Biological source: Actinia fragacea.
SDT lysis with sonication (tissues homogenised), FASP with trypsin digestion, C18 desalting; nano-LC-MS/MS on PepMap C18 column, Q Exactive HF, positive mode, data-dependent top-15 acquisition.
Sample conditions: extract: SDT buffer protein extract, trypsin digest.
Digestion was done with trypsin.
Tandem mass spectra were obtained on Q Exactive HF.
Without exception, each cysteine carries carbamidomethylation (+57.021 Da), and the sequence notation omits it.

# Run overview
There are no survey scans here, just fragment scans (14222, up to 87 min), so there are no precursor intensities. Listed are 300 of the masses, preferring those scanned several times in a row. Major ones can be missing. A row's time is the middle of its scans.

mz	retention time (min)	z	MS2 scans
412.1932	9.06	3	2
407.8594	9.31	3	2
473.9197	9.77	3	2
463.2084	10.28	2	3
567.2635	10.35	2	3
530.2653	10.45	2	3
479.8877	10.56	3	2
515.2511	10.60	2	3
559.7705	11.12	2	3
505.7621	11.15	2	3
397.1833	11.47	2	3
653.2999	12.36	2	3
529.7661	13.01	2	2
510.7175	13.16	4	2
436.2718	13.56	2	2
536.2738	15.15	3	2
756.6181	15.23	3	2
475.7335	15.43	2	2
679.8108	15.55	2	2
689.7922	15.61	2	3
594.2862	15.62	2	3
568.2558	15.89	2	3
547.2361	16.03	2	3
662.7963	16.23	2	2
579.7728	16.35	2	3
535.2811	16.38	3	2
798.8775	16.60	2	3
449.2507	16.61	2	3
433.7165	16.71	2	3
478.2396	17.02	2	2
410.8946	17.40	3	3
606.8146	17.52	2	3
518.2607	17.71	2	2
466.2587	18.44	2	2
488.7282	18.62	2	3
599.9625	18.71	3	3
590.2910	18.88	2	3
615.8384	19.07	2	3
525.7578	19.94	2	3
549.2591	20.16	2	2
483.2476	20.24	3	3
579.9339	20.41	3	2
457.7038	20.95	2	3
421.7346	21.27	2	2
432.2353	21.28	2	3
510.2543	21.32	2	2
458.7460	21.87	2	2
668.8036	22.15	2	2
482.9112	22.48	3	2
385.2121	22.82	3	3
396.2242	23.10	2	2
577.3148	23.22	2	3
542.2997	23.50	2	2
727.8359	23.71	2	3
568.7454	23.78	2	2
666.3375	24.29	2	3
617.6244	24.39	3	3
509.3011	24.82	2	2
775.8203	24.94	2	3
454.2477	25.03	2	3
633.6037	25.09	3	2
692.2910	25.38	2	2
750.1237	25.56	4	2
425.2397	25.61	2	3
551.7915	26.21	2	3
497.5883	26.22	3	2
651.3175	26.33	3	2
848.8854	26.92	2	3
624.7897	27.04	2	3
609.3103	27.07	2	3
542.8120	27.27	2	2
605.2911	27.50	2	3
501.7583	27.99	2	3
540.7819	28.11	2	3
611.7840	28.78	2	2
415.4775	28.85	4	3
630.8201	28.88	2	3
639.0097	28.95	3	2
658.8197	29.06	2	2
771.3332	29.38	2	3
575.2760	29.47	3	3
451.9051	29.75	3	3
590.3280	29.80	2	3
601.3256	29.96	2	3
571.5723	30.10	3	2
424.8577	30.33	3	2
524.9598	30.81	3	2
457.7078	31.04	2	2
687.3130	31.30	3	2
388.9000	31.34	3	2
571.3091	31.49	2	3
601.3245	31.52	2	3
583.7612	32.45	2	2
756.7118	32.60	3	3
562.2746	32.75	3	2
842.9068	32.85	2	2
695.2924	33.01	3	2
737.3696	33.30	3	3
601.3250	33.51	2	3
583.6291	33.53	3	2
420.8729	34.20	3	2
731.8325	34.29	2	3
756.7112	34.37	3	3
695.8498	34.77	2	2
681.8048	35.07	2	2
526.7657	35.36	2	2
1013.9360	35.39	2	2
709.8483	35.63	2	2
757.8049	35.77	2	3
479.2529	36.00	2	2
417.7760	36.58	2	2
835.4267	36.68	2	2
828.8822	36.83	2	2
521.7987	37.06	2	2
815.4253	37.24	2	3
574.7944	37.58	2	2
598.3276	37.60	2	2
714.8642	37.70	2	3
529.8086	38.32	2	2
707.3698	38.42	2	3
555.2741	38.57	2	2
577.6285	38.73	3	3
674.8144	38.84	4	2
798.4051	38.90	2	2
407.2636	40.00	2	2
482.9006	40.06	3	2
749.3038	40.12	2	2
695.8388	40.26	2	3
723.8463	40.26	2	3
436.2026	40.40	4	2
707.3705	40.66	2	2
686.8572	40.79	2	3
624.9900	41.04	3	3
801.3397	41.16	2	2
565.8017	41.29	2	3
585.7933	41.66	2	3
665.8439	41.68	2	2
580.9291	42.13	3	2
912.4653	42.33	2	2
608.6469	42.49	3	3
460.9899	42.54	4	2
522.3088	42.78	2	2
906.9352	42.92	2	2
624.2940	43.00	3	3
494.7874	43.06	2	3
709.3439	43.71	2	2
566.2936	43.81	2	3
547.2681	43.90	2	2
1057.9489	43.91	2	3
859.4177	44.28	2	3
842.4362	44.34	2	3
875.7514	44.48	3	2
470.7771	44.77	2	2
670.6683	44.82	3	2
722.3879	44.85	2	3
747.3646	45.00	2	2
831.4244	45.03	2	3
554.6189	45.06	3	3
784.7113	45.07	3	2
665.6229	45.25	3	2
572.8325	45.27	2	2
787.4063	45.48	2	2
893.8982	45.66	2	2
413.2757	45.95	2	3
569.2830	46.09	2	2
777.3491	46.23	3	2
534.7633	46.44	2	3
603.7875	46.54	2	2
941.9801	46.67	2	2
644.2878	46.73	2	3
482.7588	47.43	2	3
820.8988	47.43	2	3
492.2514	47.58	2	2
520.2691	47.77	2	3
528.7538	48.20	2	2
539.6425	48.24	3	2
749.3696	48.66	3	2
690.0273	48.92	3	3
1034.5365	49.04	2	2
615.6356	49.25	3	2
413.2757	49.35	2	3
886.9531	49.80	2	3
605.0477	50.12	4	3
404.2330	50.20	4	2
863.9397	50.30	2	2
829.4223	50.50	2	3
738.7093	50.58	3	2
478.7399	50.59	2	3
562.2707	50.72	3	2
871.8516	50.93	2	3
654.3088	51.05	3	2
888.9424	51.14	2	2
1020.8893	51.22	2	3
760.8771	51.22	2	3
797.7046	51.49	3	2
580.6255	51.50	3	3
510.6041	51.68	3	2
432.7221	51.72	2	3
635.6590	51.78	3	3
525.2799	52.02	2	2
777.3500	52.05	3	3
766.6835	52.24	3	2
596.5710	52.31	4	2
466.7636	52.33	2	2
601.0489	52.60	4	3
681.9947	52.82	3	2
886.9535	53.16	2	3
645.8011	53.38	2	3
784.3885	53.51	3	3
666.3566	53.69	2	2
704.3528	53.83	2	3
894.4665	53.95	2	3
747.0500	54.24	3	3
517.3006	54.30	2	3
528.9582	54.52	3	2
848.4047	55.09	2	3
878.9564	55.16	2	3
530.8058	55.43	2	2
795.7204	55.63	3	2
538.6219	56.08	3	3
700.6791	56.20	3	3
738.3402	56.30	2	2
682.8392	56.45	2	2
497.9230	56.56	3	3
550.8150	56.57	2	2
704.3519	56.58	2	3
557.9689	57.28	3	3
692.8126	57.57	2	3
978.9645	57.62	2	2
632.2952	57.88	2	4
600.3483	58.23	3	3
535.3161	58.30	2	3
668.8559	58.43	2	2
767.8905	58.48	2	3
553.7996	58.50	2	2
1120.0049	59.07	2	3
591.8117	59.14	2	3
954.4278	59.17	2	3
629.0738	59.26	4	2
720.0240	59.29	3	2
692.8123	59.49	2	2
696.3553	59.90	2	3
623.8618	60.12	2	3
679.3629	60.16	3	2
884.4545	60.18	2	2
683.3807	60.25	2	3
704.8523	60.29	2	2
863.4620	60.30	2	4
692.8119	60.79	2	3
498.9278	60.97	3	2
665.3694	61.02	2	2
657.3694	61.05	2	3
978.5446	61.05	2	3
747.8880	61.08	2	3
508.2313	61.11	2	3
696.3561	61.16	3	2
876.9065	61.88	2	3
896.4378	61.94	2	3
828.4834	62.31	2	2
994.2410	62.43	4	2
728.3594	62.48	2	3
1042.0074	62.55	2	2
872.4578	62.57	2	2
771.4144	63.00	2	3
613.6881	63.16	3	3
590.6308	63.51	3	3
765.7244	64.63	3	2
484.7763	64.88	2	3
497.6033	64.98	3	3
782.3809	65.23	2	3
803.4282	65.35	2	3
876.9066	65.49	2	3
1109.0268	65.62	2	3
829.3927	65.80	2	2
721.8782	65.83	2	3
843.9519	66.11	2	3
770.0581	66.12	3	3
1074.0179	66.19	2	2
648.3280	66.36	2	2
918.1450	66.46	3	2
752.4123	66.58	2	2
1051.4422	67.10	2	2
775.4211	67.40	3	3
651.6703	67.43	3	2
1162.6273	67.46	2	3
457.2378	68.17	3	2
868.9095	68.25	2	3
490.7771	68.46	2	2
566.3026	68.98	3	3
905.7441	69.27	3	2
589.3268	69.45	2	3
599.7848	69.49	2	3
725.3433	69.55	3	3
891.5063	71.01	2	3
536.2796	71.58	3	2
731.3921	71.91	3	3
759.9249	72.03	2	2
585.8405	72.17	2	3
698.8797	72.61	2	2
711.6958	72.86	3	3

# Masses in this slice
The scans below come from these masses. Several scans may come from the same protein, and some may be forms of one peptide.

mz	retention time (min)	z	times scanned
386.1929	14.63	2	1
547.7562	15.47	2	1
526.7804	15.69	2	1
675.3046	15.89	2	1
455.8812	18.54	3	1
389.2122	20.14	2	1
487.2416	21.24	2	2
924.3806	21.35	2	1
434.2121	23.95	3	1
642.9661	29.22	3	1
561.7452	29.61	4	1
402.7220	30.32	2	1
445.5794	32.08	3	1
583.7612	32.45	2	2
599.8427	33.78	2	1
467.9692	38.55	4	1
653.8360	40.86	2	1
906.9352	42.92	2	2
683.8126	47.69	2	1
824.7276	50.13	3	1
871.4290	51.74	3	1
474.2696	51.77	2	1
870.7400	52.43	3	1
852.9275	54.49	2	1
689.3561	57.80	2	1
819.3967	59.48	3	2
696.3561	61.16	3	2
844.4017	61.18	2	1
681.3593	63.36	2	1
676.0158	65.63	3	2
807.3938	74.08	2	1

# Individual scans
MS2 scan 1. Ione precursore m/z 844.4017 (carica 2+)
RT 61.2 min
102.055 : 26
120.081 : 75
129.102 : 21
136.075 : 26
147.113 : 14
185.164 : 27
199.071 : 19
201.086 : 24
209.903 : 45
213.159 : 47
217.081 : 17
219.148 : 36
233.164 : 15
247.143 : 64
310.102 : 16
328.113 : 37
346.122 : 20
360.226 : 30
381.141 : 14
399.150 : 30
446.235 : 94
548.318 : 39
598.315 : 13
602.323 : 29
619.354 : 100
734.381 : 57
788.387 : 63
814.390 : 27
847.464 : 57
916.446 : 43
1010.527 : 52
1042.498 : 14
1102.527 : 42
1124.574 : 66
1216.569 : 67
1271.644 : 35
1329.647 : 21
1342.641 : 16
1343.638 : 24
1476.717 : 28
Match: ESEAFNYLDAPIYR
Match confidence: near certain
Assignments:
102.055  a1
120.081  Imm-F
136.075  Imm-Y
199.071  b2-H2O
201.086  int. EA
217.081  b2
328.113  b3-H2O
346.122  b3
399.150  b4-H2O
548.318  y4
602.323  y5-NH3
619.354  y5
734.381  y6
847.464  y7
1010.527  y8
1124.574  y9
1271.644  y10

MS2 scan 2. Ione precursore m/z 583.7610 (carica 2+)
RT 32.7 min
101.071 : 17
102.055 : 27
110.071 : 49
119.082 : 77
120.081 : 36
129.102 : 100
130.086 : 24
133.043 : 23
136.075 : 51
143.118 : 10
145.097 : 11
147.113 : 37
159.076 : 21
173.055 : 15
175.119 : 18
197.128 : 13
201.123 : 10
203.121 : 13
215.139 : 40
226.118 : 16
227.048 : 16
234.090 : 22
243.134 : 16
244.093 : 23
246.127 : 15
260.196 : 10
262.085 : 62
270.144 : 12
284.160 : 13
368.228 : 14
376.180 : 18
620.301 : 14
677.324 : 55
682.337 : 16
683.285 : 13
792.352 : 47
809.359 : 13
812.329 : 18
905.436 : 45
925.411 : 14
Match: TCLDGPFNDK
Match confidence: near certain
Assignments:
120.081  Imm-F
129.102  y1-H2O
130.086  y1-NH3
133.043  Imm-C(cam)
147.113  y1
234.090  a2
262.085  b2
376.180  y3
620.301  y5
677.324  y6
792.352  y7
905.436  y8

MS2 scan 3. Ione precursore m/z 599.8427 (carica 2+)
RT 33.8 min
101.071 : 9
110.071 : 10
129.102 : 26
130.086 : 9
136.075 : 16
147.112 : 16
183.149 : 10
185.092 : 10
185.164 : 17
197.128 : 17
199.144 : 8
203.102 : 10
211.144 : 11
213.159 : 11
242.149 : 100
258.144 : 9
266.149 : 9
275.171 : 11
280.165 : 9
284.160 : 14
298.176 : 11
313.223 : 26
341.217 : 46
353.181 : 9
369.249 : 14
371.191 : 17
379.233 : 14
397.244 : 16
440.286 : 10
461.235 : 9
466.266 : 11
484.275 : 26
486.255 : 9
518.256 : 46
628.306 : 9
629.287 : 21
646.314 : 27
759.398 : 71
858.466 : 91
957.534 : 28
Match: GALVVLQGGEQK
Match confidence: likely
Assignments:
101.071  a2
129.102  y1-H2O
130.086  y1-NH3
147.112  y1
185.164  int. LV-CO
199.144  int. VV
213.159  int. LV
242.149  b3
258.144  y2-NH3
275.171  y2
313.223  a4
341.217  b4
440.286  b5
461.235  y4
518.256  y5
628.306  y6-H2O
629.287  y6-NH3
646.314  y6
759.398  y7
858.466  y8
957.534  y9

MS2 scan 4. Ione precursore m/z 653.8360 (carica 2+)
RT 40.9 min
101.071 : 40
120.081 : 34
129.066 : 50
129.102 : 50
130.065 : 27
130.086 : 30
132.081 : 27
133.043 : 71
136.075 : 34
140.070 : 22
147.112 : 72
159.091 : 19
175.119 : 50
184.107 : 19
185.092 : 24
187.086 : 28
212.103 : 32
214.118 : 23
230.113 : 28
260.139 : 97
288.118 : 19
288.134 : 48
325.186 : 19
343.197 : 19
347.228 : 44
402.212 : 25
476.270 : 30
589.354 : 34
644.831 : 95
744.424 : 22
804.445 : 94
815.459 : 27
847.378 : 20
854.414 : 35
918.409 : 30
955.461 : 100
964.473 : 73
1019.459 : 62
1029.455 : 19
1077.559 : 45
Match: no peptide assigned

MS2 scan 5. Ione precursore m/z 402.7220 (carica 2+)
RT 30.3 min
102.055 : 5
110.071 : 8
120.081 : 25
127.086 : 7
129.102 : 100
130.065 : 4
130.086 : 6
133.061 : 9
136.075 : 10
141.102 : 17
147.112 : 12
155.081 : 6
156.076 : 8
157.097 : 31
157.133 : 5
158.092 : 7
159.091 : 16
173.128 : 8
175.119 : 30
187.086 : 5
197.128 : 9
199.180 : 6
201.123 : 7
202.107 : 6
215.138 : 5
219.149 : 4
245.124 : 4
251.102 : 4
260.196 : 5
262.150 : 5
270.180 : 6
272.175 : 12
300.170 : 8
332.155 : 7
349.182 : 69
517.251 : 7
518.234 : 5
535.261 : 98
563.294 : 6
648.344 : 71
Match: GVLWSSR
Match confidence: near certain
Assignments:
129.102  a2
157.097  b2
158.092  y1-NH3
159.091  Imm-W
175.119  y1
245.124  y2-NH3
262.150  y2
270.180  b3
272.175  int. LW-CO
300.170  int. LW
332.155  y3-NH3
349.182  y3
517.251  y4-H2O
518.234  y4-NH3
535.261  y4
648.344  y5

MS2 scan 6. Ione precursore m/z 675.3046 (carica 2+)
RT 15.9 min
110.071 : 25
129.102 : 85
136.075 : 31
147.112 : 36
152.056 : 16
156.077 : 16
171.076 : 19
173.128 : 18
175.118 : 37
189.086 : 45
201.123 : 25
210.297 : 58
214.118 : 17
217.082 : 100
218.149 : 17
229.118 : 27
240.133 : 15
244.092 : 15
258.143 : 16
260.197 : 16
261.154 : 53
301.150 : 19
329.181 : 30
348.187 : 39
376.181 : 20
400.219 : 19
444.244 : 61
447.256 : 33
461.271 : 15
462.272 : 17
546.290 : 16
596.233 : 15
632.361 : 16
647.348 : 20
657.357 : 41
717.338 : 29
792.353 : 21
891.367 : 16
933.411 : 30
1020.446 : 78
Match: SEISSEDSAPEAK
Match confidence: near certain
Assignments:
129.102  y1-H2O
147.112  y1
189.086  a2
201.123  y2-NH3
217.082  b2
218.149  y2
329.181  y3-H2O
444.244  y4
717.338  y7
933.411  y9
1020.446  y10

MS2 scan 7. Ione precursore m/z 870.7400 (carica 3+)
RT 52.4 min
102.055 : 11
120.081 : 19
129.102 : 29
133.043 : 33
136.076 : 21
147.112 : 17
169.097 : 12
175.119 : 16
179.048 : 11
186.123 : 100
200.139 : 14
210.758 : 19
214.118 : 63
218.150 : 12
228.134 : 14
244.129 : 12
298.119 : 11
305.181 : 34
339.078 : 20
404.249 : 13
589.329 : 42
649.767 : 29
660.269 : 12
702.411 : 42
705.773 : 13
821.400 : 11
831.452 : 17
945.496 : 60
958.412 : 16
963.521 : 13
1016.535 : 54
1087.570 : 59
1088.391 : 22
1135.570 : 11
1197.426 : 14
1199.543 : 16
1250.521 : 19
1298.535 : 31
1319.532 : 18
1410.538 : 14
Match: NVADEDKGEYECIAANELGQVSAK
Match confidence: near certain
Assignments:
102.055  Imm-E
129.102  y1-H2O
133.043  Imm-C(cam)
136.076  Imm-Y
147.112  y1
186.123  a2
200.139  y2-H2O
214.118  b2
218.150  y2
228.134  int. QV
244.129  int. DK
305.181  y3
404.249  y4
589.329  y6
702.411  y7
705.773  b12^2
831.452  y8
945.496  y9
958.412  b9
1016.535  y10
1087.570  y11
1250.521  b11
1410.538  b12

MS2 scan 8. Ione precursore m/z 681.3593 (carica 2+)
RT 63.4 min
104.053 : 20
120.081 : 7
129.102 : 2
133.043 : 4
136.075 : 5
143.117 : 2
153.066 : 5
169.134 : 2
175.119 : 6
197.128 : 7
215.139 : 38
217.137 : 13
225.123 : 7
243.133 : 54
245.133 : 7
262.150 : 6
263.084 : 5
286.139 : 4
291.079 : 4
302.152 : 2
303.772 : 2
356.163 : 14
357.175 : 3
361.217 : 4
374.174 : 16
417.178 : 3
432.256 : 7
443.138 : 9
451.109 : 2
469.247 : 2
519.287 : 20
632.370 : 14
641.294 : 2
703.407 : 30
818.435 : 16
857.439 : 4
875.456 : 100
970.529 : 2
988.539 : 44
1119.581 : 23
Match: ELMLGDALSAVSR
Match confidence: near certain
Assignments:
104.053  Imm-M
175.119  y1
215.139  a2
217.137  int. LM-CO
225.123  b2-H2O
243.133  b2
245.133  int. LM
262.150  y2
286.139  int. LGD
302.152  int. MLG
356.163  b3-H2O
357.175  int. LGDA
361.217  y3
374.174  b3
417.178  int. MLGD
432.256  y4
469.247  b4-H2O
519.287  y5
632.370  y6
641.294  b6-H2O
703.407  y7
818.435  y8
857.439  y9-H2O
875.456  y9
970.529  y10-H2O
988.539  y10
1119.581  y11

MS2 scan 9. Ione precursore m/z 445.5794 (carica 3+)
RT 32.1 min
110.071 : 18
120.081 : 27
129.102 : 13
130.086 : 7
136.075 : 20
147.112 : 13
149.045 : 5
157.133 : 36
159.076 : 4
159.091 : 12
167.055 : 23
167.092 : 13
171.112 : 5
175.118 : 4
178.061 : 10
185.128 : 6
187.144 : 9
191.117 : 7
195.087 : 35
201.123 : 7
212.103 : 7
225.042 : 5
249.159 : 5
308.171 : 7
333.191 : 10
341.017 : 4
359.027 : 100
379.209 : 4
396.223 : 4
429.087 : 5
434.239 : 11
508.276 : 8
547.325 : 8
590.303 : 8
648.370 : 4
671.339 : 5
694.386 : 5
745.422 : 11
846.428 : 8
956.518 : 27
Match: ALGHPNPTITWK
Match confidence: near certain
Assignments:
110.071  Imm-H
129.102  y1-H2O
130.086  y1-NH3
147.112  y1
157.133  a2
159.091  Imm-W
185.128  b2
308.171  int. LGH
333.191  y2
379.209  b4
434.239  y3
547.325  y4
590.303  b6
648.370  y5
745.422  y6
956.518  y8

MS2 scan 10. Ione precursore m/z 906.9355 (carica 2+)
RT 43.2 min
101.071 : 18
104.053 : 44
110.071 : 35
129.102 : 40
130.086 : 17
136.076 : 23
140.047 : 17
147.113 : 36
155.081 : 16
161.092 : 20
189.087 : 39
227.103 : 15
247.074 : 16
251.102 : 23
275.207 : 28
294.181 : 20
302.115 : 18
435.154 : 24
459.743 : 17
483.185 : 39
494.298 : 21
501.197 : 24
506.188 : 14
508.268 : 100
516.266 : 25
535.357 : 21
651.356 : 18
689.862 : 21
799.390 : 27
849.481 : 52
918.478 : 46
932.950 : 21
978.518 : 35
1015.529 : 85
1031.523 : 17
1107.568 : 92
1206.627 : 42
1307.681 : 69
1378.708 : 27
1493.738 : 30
Match: no confident match

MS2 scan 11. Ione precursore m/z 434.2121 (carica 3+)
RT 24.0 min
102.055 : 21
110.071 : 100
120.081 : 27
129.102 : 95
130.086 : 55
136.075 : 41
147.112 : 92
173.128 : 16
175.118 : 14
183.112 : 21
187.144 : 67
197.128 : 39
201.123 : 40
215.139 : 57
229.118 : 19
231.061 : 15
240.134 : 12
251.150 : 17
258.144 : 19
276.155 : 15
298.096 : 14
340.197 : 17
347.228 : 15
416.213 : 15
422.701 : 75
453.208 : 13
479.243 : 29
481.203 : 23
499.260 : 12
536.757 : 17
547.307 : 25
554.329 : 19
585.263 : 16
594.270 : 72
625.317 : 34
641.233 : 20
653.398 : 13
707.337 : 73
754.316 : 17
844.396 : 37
Match: LDDLHCIGTEK
Match confidence: near certain
Assignments:
102.055  Imm-E
110.071  Imm-H
129.102  y1-H2O
130.086  y1-NH3
147.112  y1
201.123  a2
229.118  b2
231.061  int. DD
251.150  int. LH
258.144  y2-H2O
276.155  y2
298.096  int. HC
416.213  y4-H2O
422.701  y7^2
479.243  y8^2
481.203  int. DDLH
536.757  y9^2
547.307  y5
585.263  y10-H2O^2
594.270  y10^2
707.337  y6
754.316  b6
844.396  y7

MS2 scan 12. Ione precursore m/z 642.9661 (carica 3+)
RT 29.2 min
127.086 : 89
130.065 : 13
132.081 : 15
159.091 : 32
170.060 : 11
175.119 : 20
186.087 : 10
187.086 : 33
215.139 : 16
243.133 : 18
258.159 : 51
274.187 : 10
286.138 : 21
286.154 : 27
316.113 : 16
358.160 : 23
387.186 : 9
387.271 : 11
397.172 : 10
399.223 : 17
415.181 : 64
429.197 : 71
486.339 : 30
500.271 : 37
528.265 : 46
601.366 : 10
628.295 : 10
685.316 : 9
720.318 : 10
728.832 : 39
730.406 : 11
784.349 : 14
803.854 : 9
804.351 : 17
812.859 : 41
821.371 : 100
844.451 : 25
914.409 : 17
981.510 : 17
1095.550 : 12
Match: VWGQSNCNHNEDVIVR
Match confidence: near certain
Assignments:
159.091  Imm-W
175.119  y1
186.087  int. GQ
258.159  a2
274.187  y2
286.154  b2
387.271  y3
486.339  y4
601.366  y5
628.295  y10^2
685.316  y11^2
720.318  y12-NH3^2
728.832  y12^2
730.406  y6
784.349  y13-NH3^2
812.859  y14-NH3^2
821.371  y14^2
844.451  y7
914.409  y15^2
981.510  y8
1095.550  y9

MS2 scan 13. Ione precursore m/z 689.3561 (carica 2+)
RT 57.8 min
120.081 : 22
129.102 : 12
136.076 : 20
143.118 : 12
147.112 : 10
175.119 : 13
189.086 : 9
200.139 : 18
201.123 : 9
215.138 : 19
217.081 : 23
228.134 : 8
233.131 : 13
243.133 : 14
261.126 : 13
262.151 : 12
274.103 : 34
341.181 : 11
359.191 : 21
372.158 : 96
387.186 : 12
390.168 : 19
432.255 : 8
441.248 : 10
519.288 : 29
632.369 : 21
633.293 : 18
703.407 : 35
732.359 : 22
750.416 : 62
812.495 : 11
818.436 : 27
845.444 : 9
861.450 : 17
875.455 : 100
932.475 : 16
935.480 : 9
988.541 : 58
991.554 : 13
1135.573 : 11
Compared with scan 8, the neutral mass is about 15.99 Da heavier. Recurring here: scan 8's y2, y4, y5, y6, y7, y8, y9 and y10. Moved by the same mass: scan 8's b3 to 390.168, y11 to 1135.573.
Match: ELM(+15.99)LGDALSAVSR
Match confidence: near certain
Assignments:
175.119  y1
201.123  int. LS
215.138  a2
233.131  int. LM(+15.99)-CO
243.133  b2
261.126  int. LM(+15.99)
262.151  y2
372.158  b3-H2O
387.186  int. DALS
390.168  b3
432.255  y4
519.288  y5
632.369  y6
703.407  y7
818.436  y8
875.455  y9
988.541  y10
1135.573  y11

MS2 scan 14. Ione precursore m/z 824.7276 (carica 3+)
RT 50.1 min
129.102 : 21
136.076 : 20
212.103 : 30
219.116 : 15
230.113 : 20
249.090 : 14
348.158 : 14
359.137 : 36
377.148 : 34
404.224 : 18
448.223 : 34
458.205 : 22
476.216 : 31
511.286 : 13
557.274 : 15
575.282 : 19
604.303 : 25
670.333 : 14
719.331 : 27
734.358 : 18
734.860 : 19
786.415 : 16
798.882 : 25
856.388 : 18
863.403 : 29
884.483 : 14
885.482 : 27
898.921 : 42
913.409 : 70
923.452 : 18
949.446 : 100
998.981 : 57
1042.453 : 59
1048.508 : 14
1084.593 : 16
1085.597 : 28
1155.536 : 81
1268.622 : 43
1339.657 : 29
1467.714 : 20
Match: AGTM(+15.99)VVTAEEGAALLEGHDAEAGTR
Match confidence: near certain
Assignments:
212.103  b3-H2O
230.113  b3
249.090  int. TM(+15.99)
348.158  int. TM(+15.99)V
359.137  b4-H2O
377.148  b4
404.224  y4
448.223  a5
458.205  b5-H2O
476.216  b5
511.286  b6-CH4SO
557.274  b6-H2O
575.282  b6
604.303  y6
670.333  y13^2
719.331  y7
734.358  y15^2
734.860  y15^2 13C
798.882  y16^2
856.388  y8
863.403  y17^2
898.921  y18^2
913.409  y9
949.446  y19^2
998.981  y20^2
1042.453  y10
1048.508  y21^2
1155.536  y11
1268.622  y12
1339.657  y13
1467.714  y15

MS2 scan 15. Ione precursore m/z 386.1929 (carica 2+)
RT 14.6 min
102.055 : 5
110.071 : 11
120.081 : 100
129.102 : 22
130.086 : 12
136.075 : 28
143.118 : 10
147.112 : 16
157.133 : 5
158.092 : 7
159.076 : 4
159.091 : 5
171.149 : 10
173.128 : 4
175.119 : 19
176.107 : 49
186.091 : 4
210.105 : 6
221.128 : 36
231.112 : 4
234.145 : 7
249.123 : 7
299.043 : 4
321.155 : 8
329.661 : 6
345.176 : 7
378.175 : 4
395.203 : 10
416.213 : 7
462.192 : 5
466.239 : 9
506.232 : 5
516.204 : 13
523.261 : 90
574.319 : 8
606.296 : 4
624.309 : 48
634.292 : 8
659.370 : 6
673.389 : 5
Match: FTGAGYR
Match confidence: near certain
Assignments:
120.081  Imm-F
136.075  Imm-Y
158.092  y1-NH3
159.076  int. TG
175.119  y1
221.128  a2
231.112  b2-H2O
249.123  b2
321.155  y2-NH3
378.175  y3-NH3
395.203  y3
466.239  y4
506.232  y5-NH3
523.261  y5
606.296  y6-H2O
624.309  y6

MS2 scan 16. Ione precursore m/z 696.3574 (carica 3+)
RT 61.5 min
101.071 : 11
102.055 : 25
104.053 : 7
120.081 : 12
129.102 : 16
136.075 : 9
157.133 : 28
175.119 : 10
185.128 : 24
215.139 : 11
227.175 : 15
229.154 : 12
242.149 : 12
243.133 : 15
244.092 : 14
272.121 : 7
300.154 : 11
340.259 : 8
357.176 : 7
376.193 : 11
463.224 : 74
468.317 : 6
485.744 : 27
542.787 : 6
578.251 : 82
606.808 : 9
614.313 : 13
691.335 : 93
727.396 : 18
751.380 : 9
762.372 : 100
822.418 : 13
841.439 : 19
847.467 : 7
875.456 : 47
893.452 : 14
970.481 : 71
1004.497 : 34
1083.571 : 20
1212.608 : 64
Match: unknown

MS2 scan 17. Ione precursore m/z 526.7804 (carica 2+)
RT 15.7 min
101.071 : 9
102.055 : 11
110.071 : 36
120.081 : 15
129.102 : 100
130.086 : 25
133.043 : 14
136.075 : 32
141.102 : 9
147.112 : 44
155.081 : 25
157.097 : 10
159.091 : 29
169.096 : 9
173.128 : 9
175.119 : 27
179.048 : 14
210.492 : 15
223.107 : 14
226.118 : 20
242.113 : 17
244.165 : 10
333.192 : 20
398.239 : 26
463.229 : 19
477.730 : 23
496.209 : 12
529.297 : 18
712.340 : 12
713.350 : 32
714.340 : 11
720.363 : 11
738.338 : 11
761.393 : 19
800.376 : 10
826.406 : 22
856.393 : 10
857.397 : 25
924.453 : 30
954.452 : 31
Match: KYGNASVWK
Match confidence: near certain
Assignments:
129.102  y1-H2O
130.086  y1-NH3
136.075  Imm-Y
147.112  y1
159.091  Imm-W
333.192  y2
463.229  b4
720.363  b7
761.393  y7
924.453  y8

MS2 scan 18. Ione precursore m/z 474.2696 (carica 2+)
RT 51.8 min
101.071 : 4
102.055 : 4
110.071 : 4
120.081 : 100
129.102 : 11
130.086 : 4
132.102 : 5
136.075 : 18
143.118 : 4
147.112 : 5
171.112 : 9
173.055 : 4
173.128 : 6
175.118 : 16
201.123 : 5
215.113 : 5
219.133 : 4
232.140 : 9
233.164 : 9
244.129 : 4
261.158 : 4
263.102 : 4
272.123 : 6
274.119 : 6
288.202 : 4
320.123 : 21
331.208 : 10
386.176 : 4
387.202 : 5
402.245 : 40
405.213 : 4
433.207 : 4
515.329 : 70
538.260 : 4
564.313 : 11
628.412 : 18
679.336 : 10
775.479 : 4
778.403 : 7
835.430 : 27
Match: GDFLLAVGR
Match confidence: near certain
Assignments:
120.081  Imm-F
143.118  int. AV-CO
171.112  int. AV
173.055  b2
175.118  y1
215.113  y2-NH3
232.140  y2
233.164  int. FL-CO
261.158  int. FL
263.102  int. DF
320.123  b3
331.208  y3
402.245  y4
405.213  a4
433.207  b4
515.329  y5
628.412  y6
775.479  y7

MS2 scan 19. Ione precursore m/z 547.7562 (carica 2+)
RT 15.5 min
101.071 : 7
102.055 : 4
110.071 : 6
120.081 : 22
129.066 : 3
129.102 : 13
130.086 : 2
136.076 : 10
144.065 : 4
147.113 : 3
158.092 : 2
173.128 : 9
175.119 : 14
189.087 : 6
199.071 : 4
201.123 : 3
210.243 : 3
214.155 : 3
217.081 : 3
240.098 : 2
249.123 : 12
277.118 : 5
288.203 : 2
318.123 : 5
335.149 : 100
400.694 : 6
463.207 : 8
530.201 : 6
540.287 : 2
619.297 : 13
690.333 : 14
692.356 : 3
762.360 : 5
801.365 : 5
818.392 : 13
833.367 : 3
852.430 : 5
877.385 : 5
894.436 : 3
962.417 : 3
Match: FEQAGVCQR
Match confidence: near certain
Assignments:
101.071  Imm-Q
102.055  Imm-E
120.081  Imm-F
158.092  y1-NH3
175.119  y1
249.123  a2
277.118  b2
463.207  y3
619.297  y5
690.333  y6
801.365  y7-NH3
818.392  y7

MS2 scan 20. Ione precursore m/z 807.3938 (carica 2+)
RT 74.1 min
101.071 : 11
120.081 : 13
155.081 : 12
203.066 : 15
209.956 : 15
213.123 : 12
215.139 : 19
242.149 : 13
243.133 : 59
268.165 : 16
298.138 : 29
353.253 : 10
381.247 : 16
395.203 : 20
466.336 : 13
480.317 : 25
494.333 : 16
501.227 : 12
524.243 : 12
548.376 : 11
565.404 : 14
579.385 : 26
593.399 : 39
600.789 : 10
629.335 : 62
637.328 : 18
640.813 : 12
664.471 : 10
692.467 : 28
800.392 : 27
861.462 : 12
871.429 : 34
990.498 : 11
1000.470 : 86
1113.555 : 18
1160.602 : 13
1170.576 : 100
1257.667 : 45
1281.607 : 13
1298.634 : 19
Match: DSLQGIEAYLEYGR
Match confidence: near certain
Assignments:
101.071  Imm-Q
203.066  b2
215.139  int. IE-CO
242.149  int. LQ
243.133  int. IE
298.138  b3-H2O
395.203  y3
501.227  b5
524.243  y4
637.328  y5
640.813  y11-H2O^2
800.392  y6
871.429  y7
1000.470  y8
1113.555  y9
1170.576  y10
1281.607  y11-NH3
1298.634  y11

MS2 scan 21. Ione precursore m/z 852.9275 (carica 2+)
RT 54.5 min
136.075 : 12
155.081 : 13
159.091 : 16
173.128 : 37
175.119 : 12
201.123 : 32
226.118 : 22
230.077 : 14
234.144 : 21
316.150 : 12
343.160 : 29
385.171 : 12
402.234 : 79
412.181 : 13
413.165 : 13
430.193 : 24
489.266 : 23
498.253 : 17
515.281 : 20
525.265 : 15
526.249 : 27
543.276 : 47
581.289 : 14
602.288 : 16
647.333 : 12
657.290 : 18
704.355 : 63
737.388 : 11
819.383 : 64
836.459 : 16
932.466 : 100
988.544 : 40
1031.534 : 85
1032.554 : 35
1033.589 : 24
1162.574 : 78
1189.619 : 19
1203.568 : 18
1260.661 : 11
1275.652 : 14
Match: SLDNLMVIN(+0.98)GGTSPASK
Match confidence: near certain
Assignments:
173.128  a2
201.123  b2
230.077  int. DN
234.144  y2
316.150  b3
343.160  int. LDN
402.234  y4
412.181  b4-H2O
413.165  b4-NH3
430.193  b4
489.266  y5
515.281  a5
525.265  b5-H2O
526.249  b5-NH3
543.276  b5
647.333  y7
657.290  b6-NH3
704.355  y8
819.383  y9
932.466  y10
1031.534  y11
1162.574  y12
1275.652  y13

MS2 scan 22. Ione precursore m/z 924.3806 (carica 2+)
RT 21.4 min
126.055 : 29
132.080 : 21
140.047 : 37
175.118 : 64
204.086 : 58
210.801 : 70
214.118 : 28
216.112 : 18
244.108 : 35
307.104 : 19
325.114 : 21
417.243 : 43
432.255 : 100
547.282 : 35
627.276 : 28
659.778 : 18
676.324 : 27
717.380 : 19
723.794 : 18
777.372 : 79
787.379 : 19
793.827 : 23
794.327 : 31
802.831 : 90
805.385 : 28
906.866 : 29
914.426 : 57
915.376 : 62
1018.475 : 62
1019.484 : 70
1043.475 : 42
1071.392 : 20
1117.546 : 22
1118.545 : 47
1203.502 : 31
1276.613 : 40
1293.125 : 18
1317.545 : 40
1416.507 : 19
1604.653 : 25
Match: GWGTENCEHTEDASVR
Match confidence: near certain
Assignments:
175.118  y1
216.112  a2
244.108  b2
432.255  y4
547.282  y5
676.324  y6
723.794  y12^2
777.372  y7
793.827  y14-H2O^2
794.327  y14-H2O^2 13C
802.831  y14^2
914.426  y8
915.376  parent-H2O^2
1043.475  y9
1071.392  b9
1203.502  y10
1317.545  y11
1416.507  b12
1604.653  y14

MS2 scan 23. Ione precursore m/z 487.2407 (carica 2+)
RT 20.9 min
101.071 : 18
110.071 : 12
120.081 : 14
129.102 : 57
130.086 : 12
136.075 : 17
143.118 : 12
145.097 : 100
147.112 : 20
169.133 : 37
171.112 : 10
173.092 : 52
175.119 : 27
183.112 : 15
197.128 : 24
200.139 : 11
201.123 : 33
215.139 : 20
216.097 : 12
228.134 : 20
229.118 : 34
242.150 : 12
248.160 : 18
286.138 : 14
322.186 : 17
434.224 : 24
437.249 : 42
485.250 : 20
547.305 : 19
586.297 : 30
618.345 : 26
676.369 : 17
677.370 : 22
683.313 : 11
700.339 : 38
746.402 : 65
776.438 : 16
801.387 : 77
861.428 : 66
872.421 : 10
Match: TATNTYFR
Match confidence: near certain
Assignments:
120.081  Imm-F
136.075  Imm-Y
145.097  a2
173.092  b2
175.119  y1
322.186  y2
485.250  y3
586.297  y4
683.313  y5-NH3
700.339  y5
801.387  y6
872.421  y7

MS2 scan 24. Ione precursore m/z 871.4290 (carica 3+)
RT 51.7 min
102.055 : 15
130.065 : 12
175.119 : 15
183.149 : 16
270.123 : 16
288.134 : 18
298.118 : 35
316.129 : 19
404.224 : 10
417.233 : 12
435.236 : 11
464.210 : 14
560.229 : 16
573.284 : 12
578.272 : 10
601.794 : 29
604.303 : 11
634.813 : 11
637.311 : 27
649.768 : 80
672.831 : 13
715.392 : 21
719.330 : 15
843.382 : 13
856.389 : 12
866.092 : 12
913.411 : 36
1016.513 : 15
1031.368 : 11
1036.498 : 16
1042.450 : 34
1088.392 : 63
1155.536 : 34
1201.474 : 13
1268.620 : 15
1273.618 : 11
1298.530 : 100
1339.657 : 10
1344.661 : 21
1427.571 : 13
Compared with scan 14, the neutral mass is about 140.10 Da heavier. Recurring here: scan 14's y6, y7, y8, y9, y10, y11, y12 and y13. Moved by the same mass: scan 14's b6 to 715.392 (b7 here).
Match: RAGTMVVTAEEGAALLEGHDAEAGTR
Match confidence: near certain
Assignments:
102.055  Imm-E
175.119  y1
404.224  y4
435.236  b9-H2O^2
573.284  b11^2
578.272  y11^2
601.794  b12^2
604.303  y6
634.813  y12^2
637.311  b13^2
672.831  b14^2
715.392  b7
719.330  y7
856.389  y8
913.411  y9
1016.513  b10
1042.450  y10
1155.536  y11
1268.620  y12
1273.618  b13
1339.657  y13
1344.661  b14
Further peaks fit a co-eluting peptide: EWEPLGCYEDSSDR (2+), giving b2 316.129, y4 464.210, y8 1031.368, y9 1088.392, y10 1201.474, y11 1298.530, y12 1427.571

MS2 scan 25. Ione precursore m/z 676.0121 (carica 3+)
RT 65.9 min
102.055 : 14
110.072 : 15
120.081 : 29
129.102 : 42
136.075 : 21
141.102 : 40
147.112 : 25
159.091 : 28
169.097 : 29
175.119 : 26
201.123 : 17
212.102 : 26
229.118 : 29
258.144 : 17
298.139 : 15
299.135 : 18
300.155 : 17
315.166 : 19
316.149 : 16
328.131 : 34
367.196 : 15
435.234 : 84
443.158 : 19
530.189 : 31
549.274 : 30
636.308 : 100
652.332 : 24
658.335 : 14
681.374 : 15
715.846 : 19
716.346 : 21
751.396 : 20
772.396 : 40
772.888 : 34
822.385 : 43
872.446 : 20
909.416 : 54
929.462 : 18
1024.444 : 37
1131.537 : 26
Match: APNSLLDALENHYQALEK
Match confidence: very likely
Assignments:
102.055  Imm-E
110.072  Imm-H
129.102  y1-H2O
136.075  Imm-Y
141.102  a2
147.112  y1
169.097  b2
258.144  y2-H2O
299.135  int. PNS
300.155  int. LDA
315.166  int. NSL
367.196  y6-H2O^2
652.332  y17^3
658.335  y11^2
715.846  y12^2
716.346  y12^2 13C
751.396  y6
772.396  y13^2
872.446  y15^2
929.462  y16^2
1131.537  y9

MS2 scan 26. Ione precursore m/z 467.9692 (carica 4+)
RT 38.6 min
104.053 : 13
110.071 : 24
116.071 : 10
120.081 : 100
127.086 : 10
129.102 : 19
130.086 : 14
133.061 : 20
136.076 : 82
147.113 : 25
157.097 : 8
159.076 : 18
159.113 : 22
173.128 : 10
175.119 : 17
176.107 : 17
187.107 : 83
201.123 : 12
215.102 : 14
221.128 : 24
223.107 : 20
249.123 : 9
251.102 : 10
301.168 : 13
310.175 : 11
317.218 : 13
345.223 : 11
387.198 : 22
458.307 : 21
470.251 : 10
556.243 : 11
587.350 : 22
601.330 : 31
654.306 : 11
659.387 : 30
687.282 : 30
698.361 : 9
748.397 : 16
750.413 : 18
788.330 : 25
Match: DVYSPSNDGHVLDWHK
Match confidence: very likely
Assignments:
110.071  Imm-H
129.102  y1-H2O
130.086  y1-NH3
136.076  Imm-Y
147.113  y1
187.107  a2
215.102  b2
470.251  y3
654.306  y11^2
698.361  y5

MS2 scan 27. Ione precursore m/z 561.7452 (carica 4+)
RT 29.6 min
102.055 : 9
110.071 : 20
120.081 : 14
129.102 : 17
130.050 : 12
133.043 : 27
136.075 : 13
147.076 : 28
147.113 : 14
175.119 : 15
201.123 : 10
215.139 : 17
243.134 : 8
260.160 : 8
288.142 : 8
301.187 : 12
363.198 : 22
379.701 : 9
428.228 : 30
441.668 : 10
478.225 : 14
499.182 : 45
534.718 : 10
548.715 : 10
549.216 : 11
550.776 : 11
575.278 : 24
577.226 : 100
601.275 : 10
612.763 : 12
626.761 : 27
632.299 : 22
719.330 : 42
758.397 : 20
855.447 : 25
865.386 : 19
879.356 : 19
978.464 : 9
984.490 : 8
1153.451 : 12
Match: HNCGHFEDVGVICSGPDSTR
Match confidence: near certain
Assignments:
102.055  Imm-E
110.071  Imm-H
120.081  Imm-F
133.043  Imm-C(cam)
175.119  y1
288.142  y5^2
363.198  y3
441.668  b7^2
478.225  y4
499.182  b8^2
548.715  b9^2
549.216  b9^2 13C
575.278  y5
577.226  b10^2
626.761  b11^2
632.299  y6
719.330  y7
879.356  y8
1153.451  b10

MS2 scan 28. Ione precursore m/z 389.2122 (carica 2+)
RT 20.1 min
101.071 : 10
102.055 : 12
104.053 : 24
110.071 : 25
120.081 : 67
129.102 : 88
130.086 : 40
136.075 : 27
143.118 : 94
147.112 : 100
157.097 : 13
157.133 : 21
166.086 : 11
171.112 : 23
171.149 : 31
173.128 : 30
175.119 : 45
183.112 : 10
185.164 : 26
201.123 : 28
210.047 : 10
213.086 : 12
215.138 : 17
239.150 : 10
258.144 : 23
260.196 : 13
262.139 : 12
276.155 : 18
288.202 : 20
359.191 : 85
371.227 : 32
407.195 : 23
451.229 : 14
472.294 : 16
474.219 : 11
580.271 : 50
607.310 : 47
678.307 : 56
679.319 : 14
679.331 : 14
Match: AVSLMEK
Match confidence: very likely
Assignments:
102.055  Imm-E
104.053  Imm-M
129.102  y1-H2O
130.086  y1-NH3
143.118  a2
147.112  y1
171.112  b2
258.144  b3
276.155  y2
371.227  b4
407.195  y3
607.310  y5

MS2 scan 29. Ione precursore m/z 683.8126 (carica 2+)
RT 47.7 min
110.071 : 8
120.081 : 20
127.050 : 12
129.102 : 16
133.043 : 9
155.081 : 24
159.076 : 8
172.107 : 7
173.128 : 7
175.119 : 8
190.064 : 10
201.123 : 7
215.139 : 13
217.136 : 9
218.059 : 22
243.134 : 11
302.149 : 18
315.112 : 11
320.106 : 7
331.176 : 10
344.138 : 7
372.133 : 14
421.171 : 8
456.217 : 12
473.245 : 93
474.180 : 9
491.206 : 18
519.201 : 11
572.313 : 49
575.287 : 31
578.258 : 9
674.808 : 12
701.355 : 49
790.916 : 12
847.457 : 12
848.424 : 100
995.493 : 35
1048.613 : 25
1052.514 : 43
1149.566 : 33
Match: CGPGFFEVPNSR
Match confidence: near certain
Assignments:
120.081  Imm-F
133.043  a1
155.081  int. GP
175.119  y1
190.064  a2
218.059  b2
302.149  int. PGF
315.112  b3
344.138  a4
372.133  b4
456.217  y4-NH3
473.245  y4
491.206  a5
519.201  b5
572.313  y5
575.287  y10^2
578.258  int. PGFFE
674.808  parent-H2O^2
701.355  y6
848.424  y7
995.493  y8
1052.514  y9
1149.566  y10

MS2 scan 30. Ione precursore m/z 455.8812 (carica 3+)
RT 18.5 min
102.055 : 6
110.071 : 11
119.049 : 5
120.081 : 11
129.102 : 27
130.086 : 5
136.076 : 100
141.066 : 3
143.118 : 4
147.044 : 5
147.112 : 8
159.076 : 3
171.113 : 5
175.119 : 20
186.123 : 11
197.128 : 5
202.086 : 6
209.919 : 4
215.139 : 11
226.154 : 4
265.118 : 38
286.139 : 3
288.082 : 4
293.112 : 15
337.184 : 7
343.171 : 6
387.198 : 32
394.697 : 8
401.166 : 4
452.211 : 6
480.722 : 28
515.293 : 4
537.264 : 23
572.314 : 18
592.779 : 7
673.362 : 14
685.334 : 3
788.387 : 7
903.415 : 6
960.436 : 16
Match: YELGDDTGKPDR
Match confidence: near certain
Assignments:
102.055  Imm-E
136.076  Imm-Y
141.066  int. TG-H2O
143.118  int. LG-CO
159.076  int. TG
171.113  int. LG
175.119  y1
186.123  int. GK
226.154  int. KP
265.118  a2
286.139  int. LGD
288.082  int. GDD
293.112  b2
337.184  y6^2
387.198  y3
394.697  y7^2
401.166  int. LGDD
452.211  y8^2
480.722  y9^2
515.293  y4
537.264  y10^2
572.314  y5
592.779  y11-H2O^2
673.362  y6
788.387  y7
903.415  y8
960.436  y9

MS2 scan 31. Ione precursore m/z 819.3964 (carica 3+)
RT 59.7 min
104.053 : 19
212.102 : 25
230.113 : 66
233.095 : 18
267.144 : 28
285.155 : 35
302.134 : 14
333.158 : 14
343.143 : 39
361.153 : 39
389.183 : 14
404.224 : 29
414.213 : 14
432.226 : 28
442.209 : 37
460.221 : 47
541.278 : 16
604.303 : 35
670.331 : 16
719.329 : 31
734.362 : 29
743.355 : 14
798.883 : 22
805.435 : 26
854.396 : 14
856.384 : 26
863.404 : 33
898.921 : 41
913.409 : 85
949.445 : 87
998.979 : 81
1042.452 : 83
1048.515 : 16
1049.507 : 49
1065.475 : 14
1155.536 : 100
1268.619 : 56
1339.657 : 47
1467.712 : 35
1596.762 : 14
Relative to scan 14, the neutral mass is about 15.99 Da lighter. The peaks in common include scan 14's y15, y15^2, y16^2, y17^2, y18^2, y19^2, y20^2 and y21^2. Moved by the same mass: that scan's b4 to 361.153, b5 to 460.221.
Match: AGTMVVTAEEGAALLEGHDAEAGTR
Match confidence: near certain
Assignments:
104.053  Imm-M
212.102  b3-H2O
230.113  b3
233.095  int. TM
302.134  int. TAE
333.158  a4
343.143  b4-H2O
361.153  b4
389.183  int. GTMV
404.224  y4
432.226  a5
442.209  b5-H2O
460.221  b5
541.278  b6-H2O
604.303  y6
670.331  y13^2
719.329  y7
734.362  y15^2
798.883  y16^2
854.396  y17-H2O^2
856.384  y8
863.404  y17^2
898.921  y18^2
913.409  y9
949.445  y19^2
998.979  y20^2
1042.452  y10
1048.515  y21^2
1155.536  y11
1268.619  y12
1339.657  y13
1467.712  y15
1596.762  y16

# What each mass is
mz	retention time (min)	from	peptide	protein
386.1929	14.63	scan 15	FTGAGYR	NSFL1 cofactor p47-like (A0A6P8JB93)
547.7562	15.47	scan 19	FEQAGVCQR	Deleted in malignant brain tumors 1 protein-like (A0A6P8IDD0)
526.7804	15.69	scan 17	KYGNASVWK	Serine/threonine-protein phosphatase (A0A6P8J538)
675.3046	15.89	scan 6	SEISSEDSAPEAK	DNA polymerase epsilon subunit 3 (A0A6P8IX46)
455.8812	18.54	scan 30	YELGDDTGKPDR	Deleted in malignant brain tumors 1 protein-like (A0A6P8IDD0)
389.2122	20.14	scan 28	AVSLMEK	Serine hydroxymethyltransferase (A0A6P8HUZ8)
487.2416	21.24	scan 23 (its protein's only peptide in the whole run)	TATNTYFR	DELTA-actitoxin-Aeq1c (A0A6P8H2W4) (rests on one peptide)
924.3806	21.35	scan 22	GWGTENCEHTEDASVR	Deleted in malignant brain tumors 1 protein-like (A0A6P8IDD0)
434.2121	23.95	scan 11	LDDLHCIGTEK	Deleted in malignant brain tumors 1 protein-like (A0A6P8IDD0)
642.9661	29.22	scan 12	VWGQSNCNHNEDVIVR	Deleted in malignant brain tumors 1 protein-like (A0A6P8IDD0)
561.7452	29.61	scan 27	HNCGHFEDVGVICSGPDSTR	Deleted in malignant brain tumors 1 protein-like (A0A6P8IDD0)
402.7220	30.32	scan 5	GVLWSSR	Deleted in malignant brain tumors 1 protein-like (A0A6P8IDD0)
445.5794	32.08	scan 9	ALGHPNPTITWK	Deleted in malignant brain tumors 1 protein-like (A0A6P8IDD0)
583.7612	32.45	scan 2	TCLDGPFNDK	Deleted in malignant brain tumors 1 protein-like (A0A6P8IDD0)
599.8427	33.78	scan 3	GALVVLQGGEQK (uncertain)	-
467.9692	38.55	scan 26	DVYSPSNDGHVLDWHK	Coadhesin-like (A0A6P8I3W4)
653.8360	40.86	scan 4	unlabelled	-
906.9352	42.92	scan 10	unlabelled	-
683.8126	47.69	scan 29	CGPGFFEVPNSR	Deleted in malignant brain tumors 1 protein-like (A0A6P8IDD0)
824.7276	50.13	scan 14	AGTM(+15.99)VVTAEEGAALLEGHDAEAGTR	HIV Tat-specific factor 1-like (A0A6P8IJX9)
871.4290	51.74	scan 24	RAGTMVVTAEEGAALLEGHDAEAGTR	HIV Tat-specific factor 1-like (A0A6P8IJX9)
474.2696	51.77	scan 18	GDFLLAVGR	Uncharacterized protein LOC116286319 (A0A6P8H891)
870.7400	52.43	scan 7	NVADEDKGEYECIAANELGQVSAK	Deleted in malignant brain tumors 1 protein-like (A0A6P8IDD0)
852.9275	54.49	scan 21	SLDNLMVIN(+0.98)GGTSPASK	Phosphatidylinositol-binding clathrin assembly protein LAP-like (A0A6P8HNZ9)
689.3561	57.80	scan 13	ELM(+15.99)LGDALSAVSR	Deleted in malignant brain tumors 1 protein-like (A0A6P8IDD0)
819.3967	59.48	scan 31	AGTMVVTAEEGAALLEGHDAEAGTR	HIV Tat-specific factor 1-like (A0A6P8IJX9)
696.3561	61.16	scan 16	unlabelled	-
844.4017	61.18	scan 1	ESEAFNYLDAPIYR	Pyruvate dehydrogenase E1 component subunit beta (A0A6P8IP33)
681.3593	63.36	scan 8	ELMLGDALSAVSR	Deleted in malignant brain tumors 1 protein-like (A0A6P8IDD0)
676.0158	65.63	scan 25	APNSLLDALENHYQALEK	Phosphatidylinositol-binding clathrin assembly protein LAP-like (A0A6P8HNZ9)
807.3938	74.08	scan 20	DSLQGIEAYLEYGR	Chloride intracellular channel exc-4-like (A0A6P8IYY3)

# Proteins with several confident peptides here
- Scans 2, 5, 7, 8, 9, 11, 12, 13, 19, 22, 27, 29 and 30: 12 peptides of Deleted in malignant brain tumors 1 protein-like (LOC116299620, A0A6P8IDD0, Actinia tenebrosa). These scans cover residues 90-99, 172-184, 221-240, 246-257, 438-444, 736-751, 953-968, 1159-1169, 1214-1222, 1652-1675, 1796-1807 and 1918-1929 of its 1963 residues.
- Scans 14, 24 and 31: 2 peptides of HIV Tat-specific factor 1-like (LOC116301984, A0A6P8IJX9, Actinia tenebrosa). These scans cover residues 119-144 of its 202 residues.
- Scans 21 and 25: 2 peptides of Phosphatidylinositol-binding clathrin assembly protein LAP-like (LOC116291322, A0A6P8HNZ9, Actinia tenebrosa). These scans cover residues 268-285 and 523-539 of its 642 residues.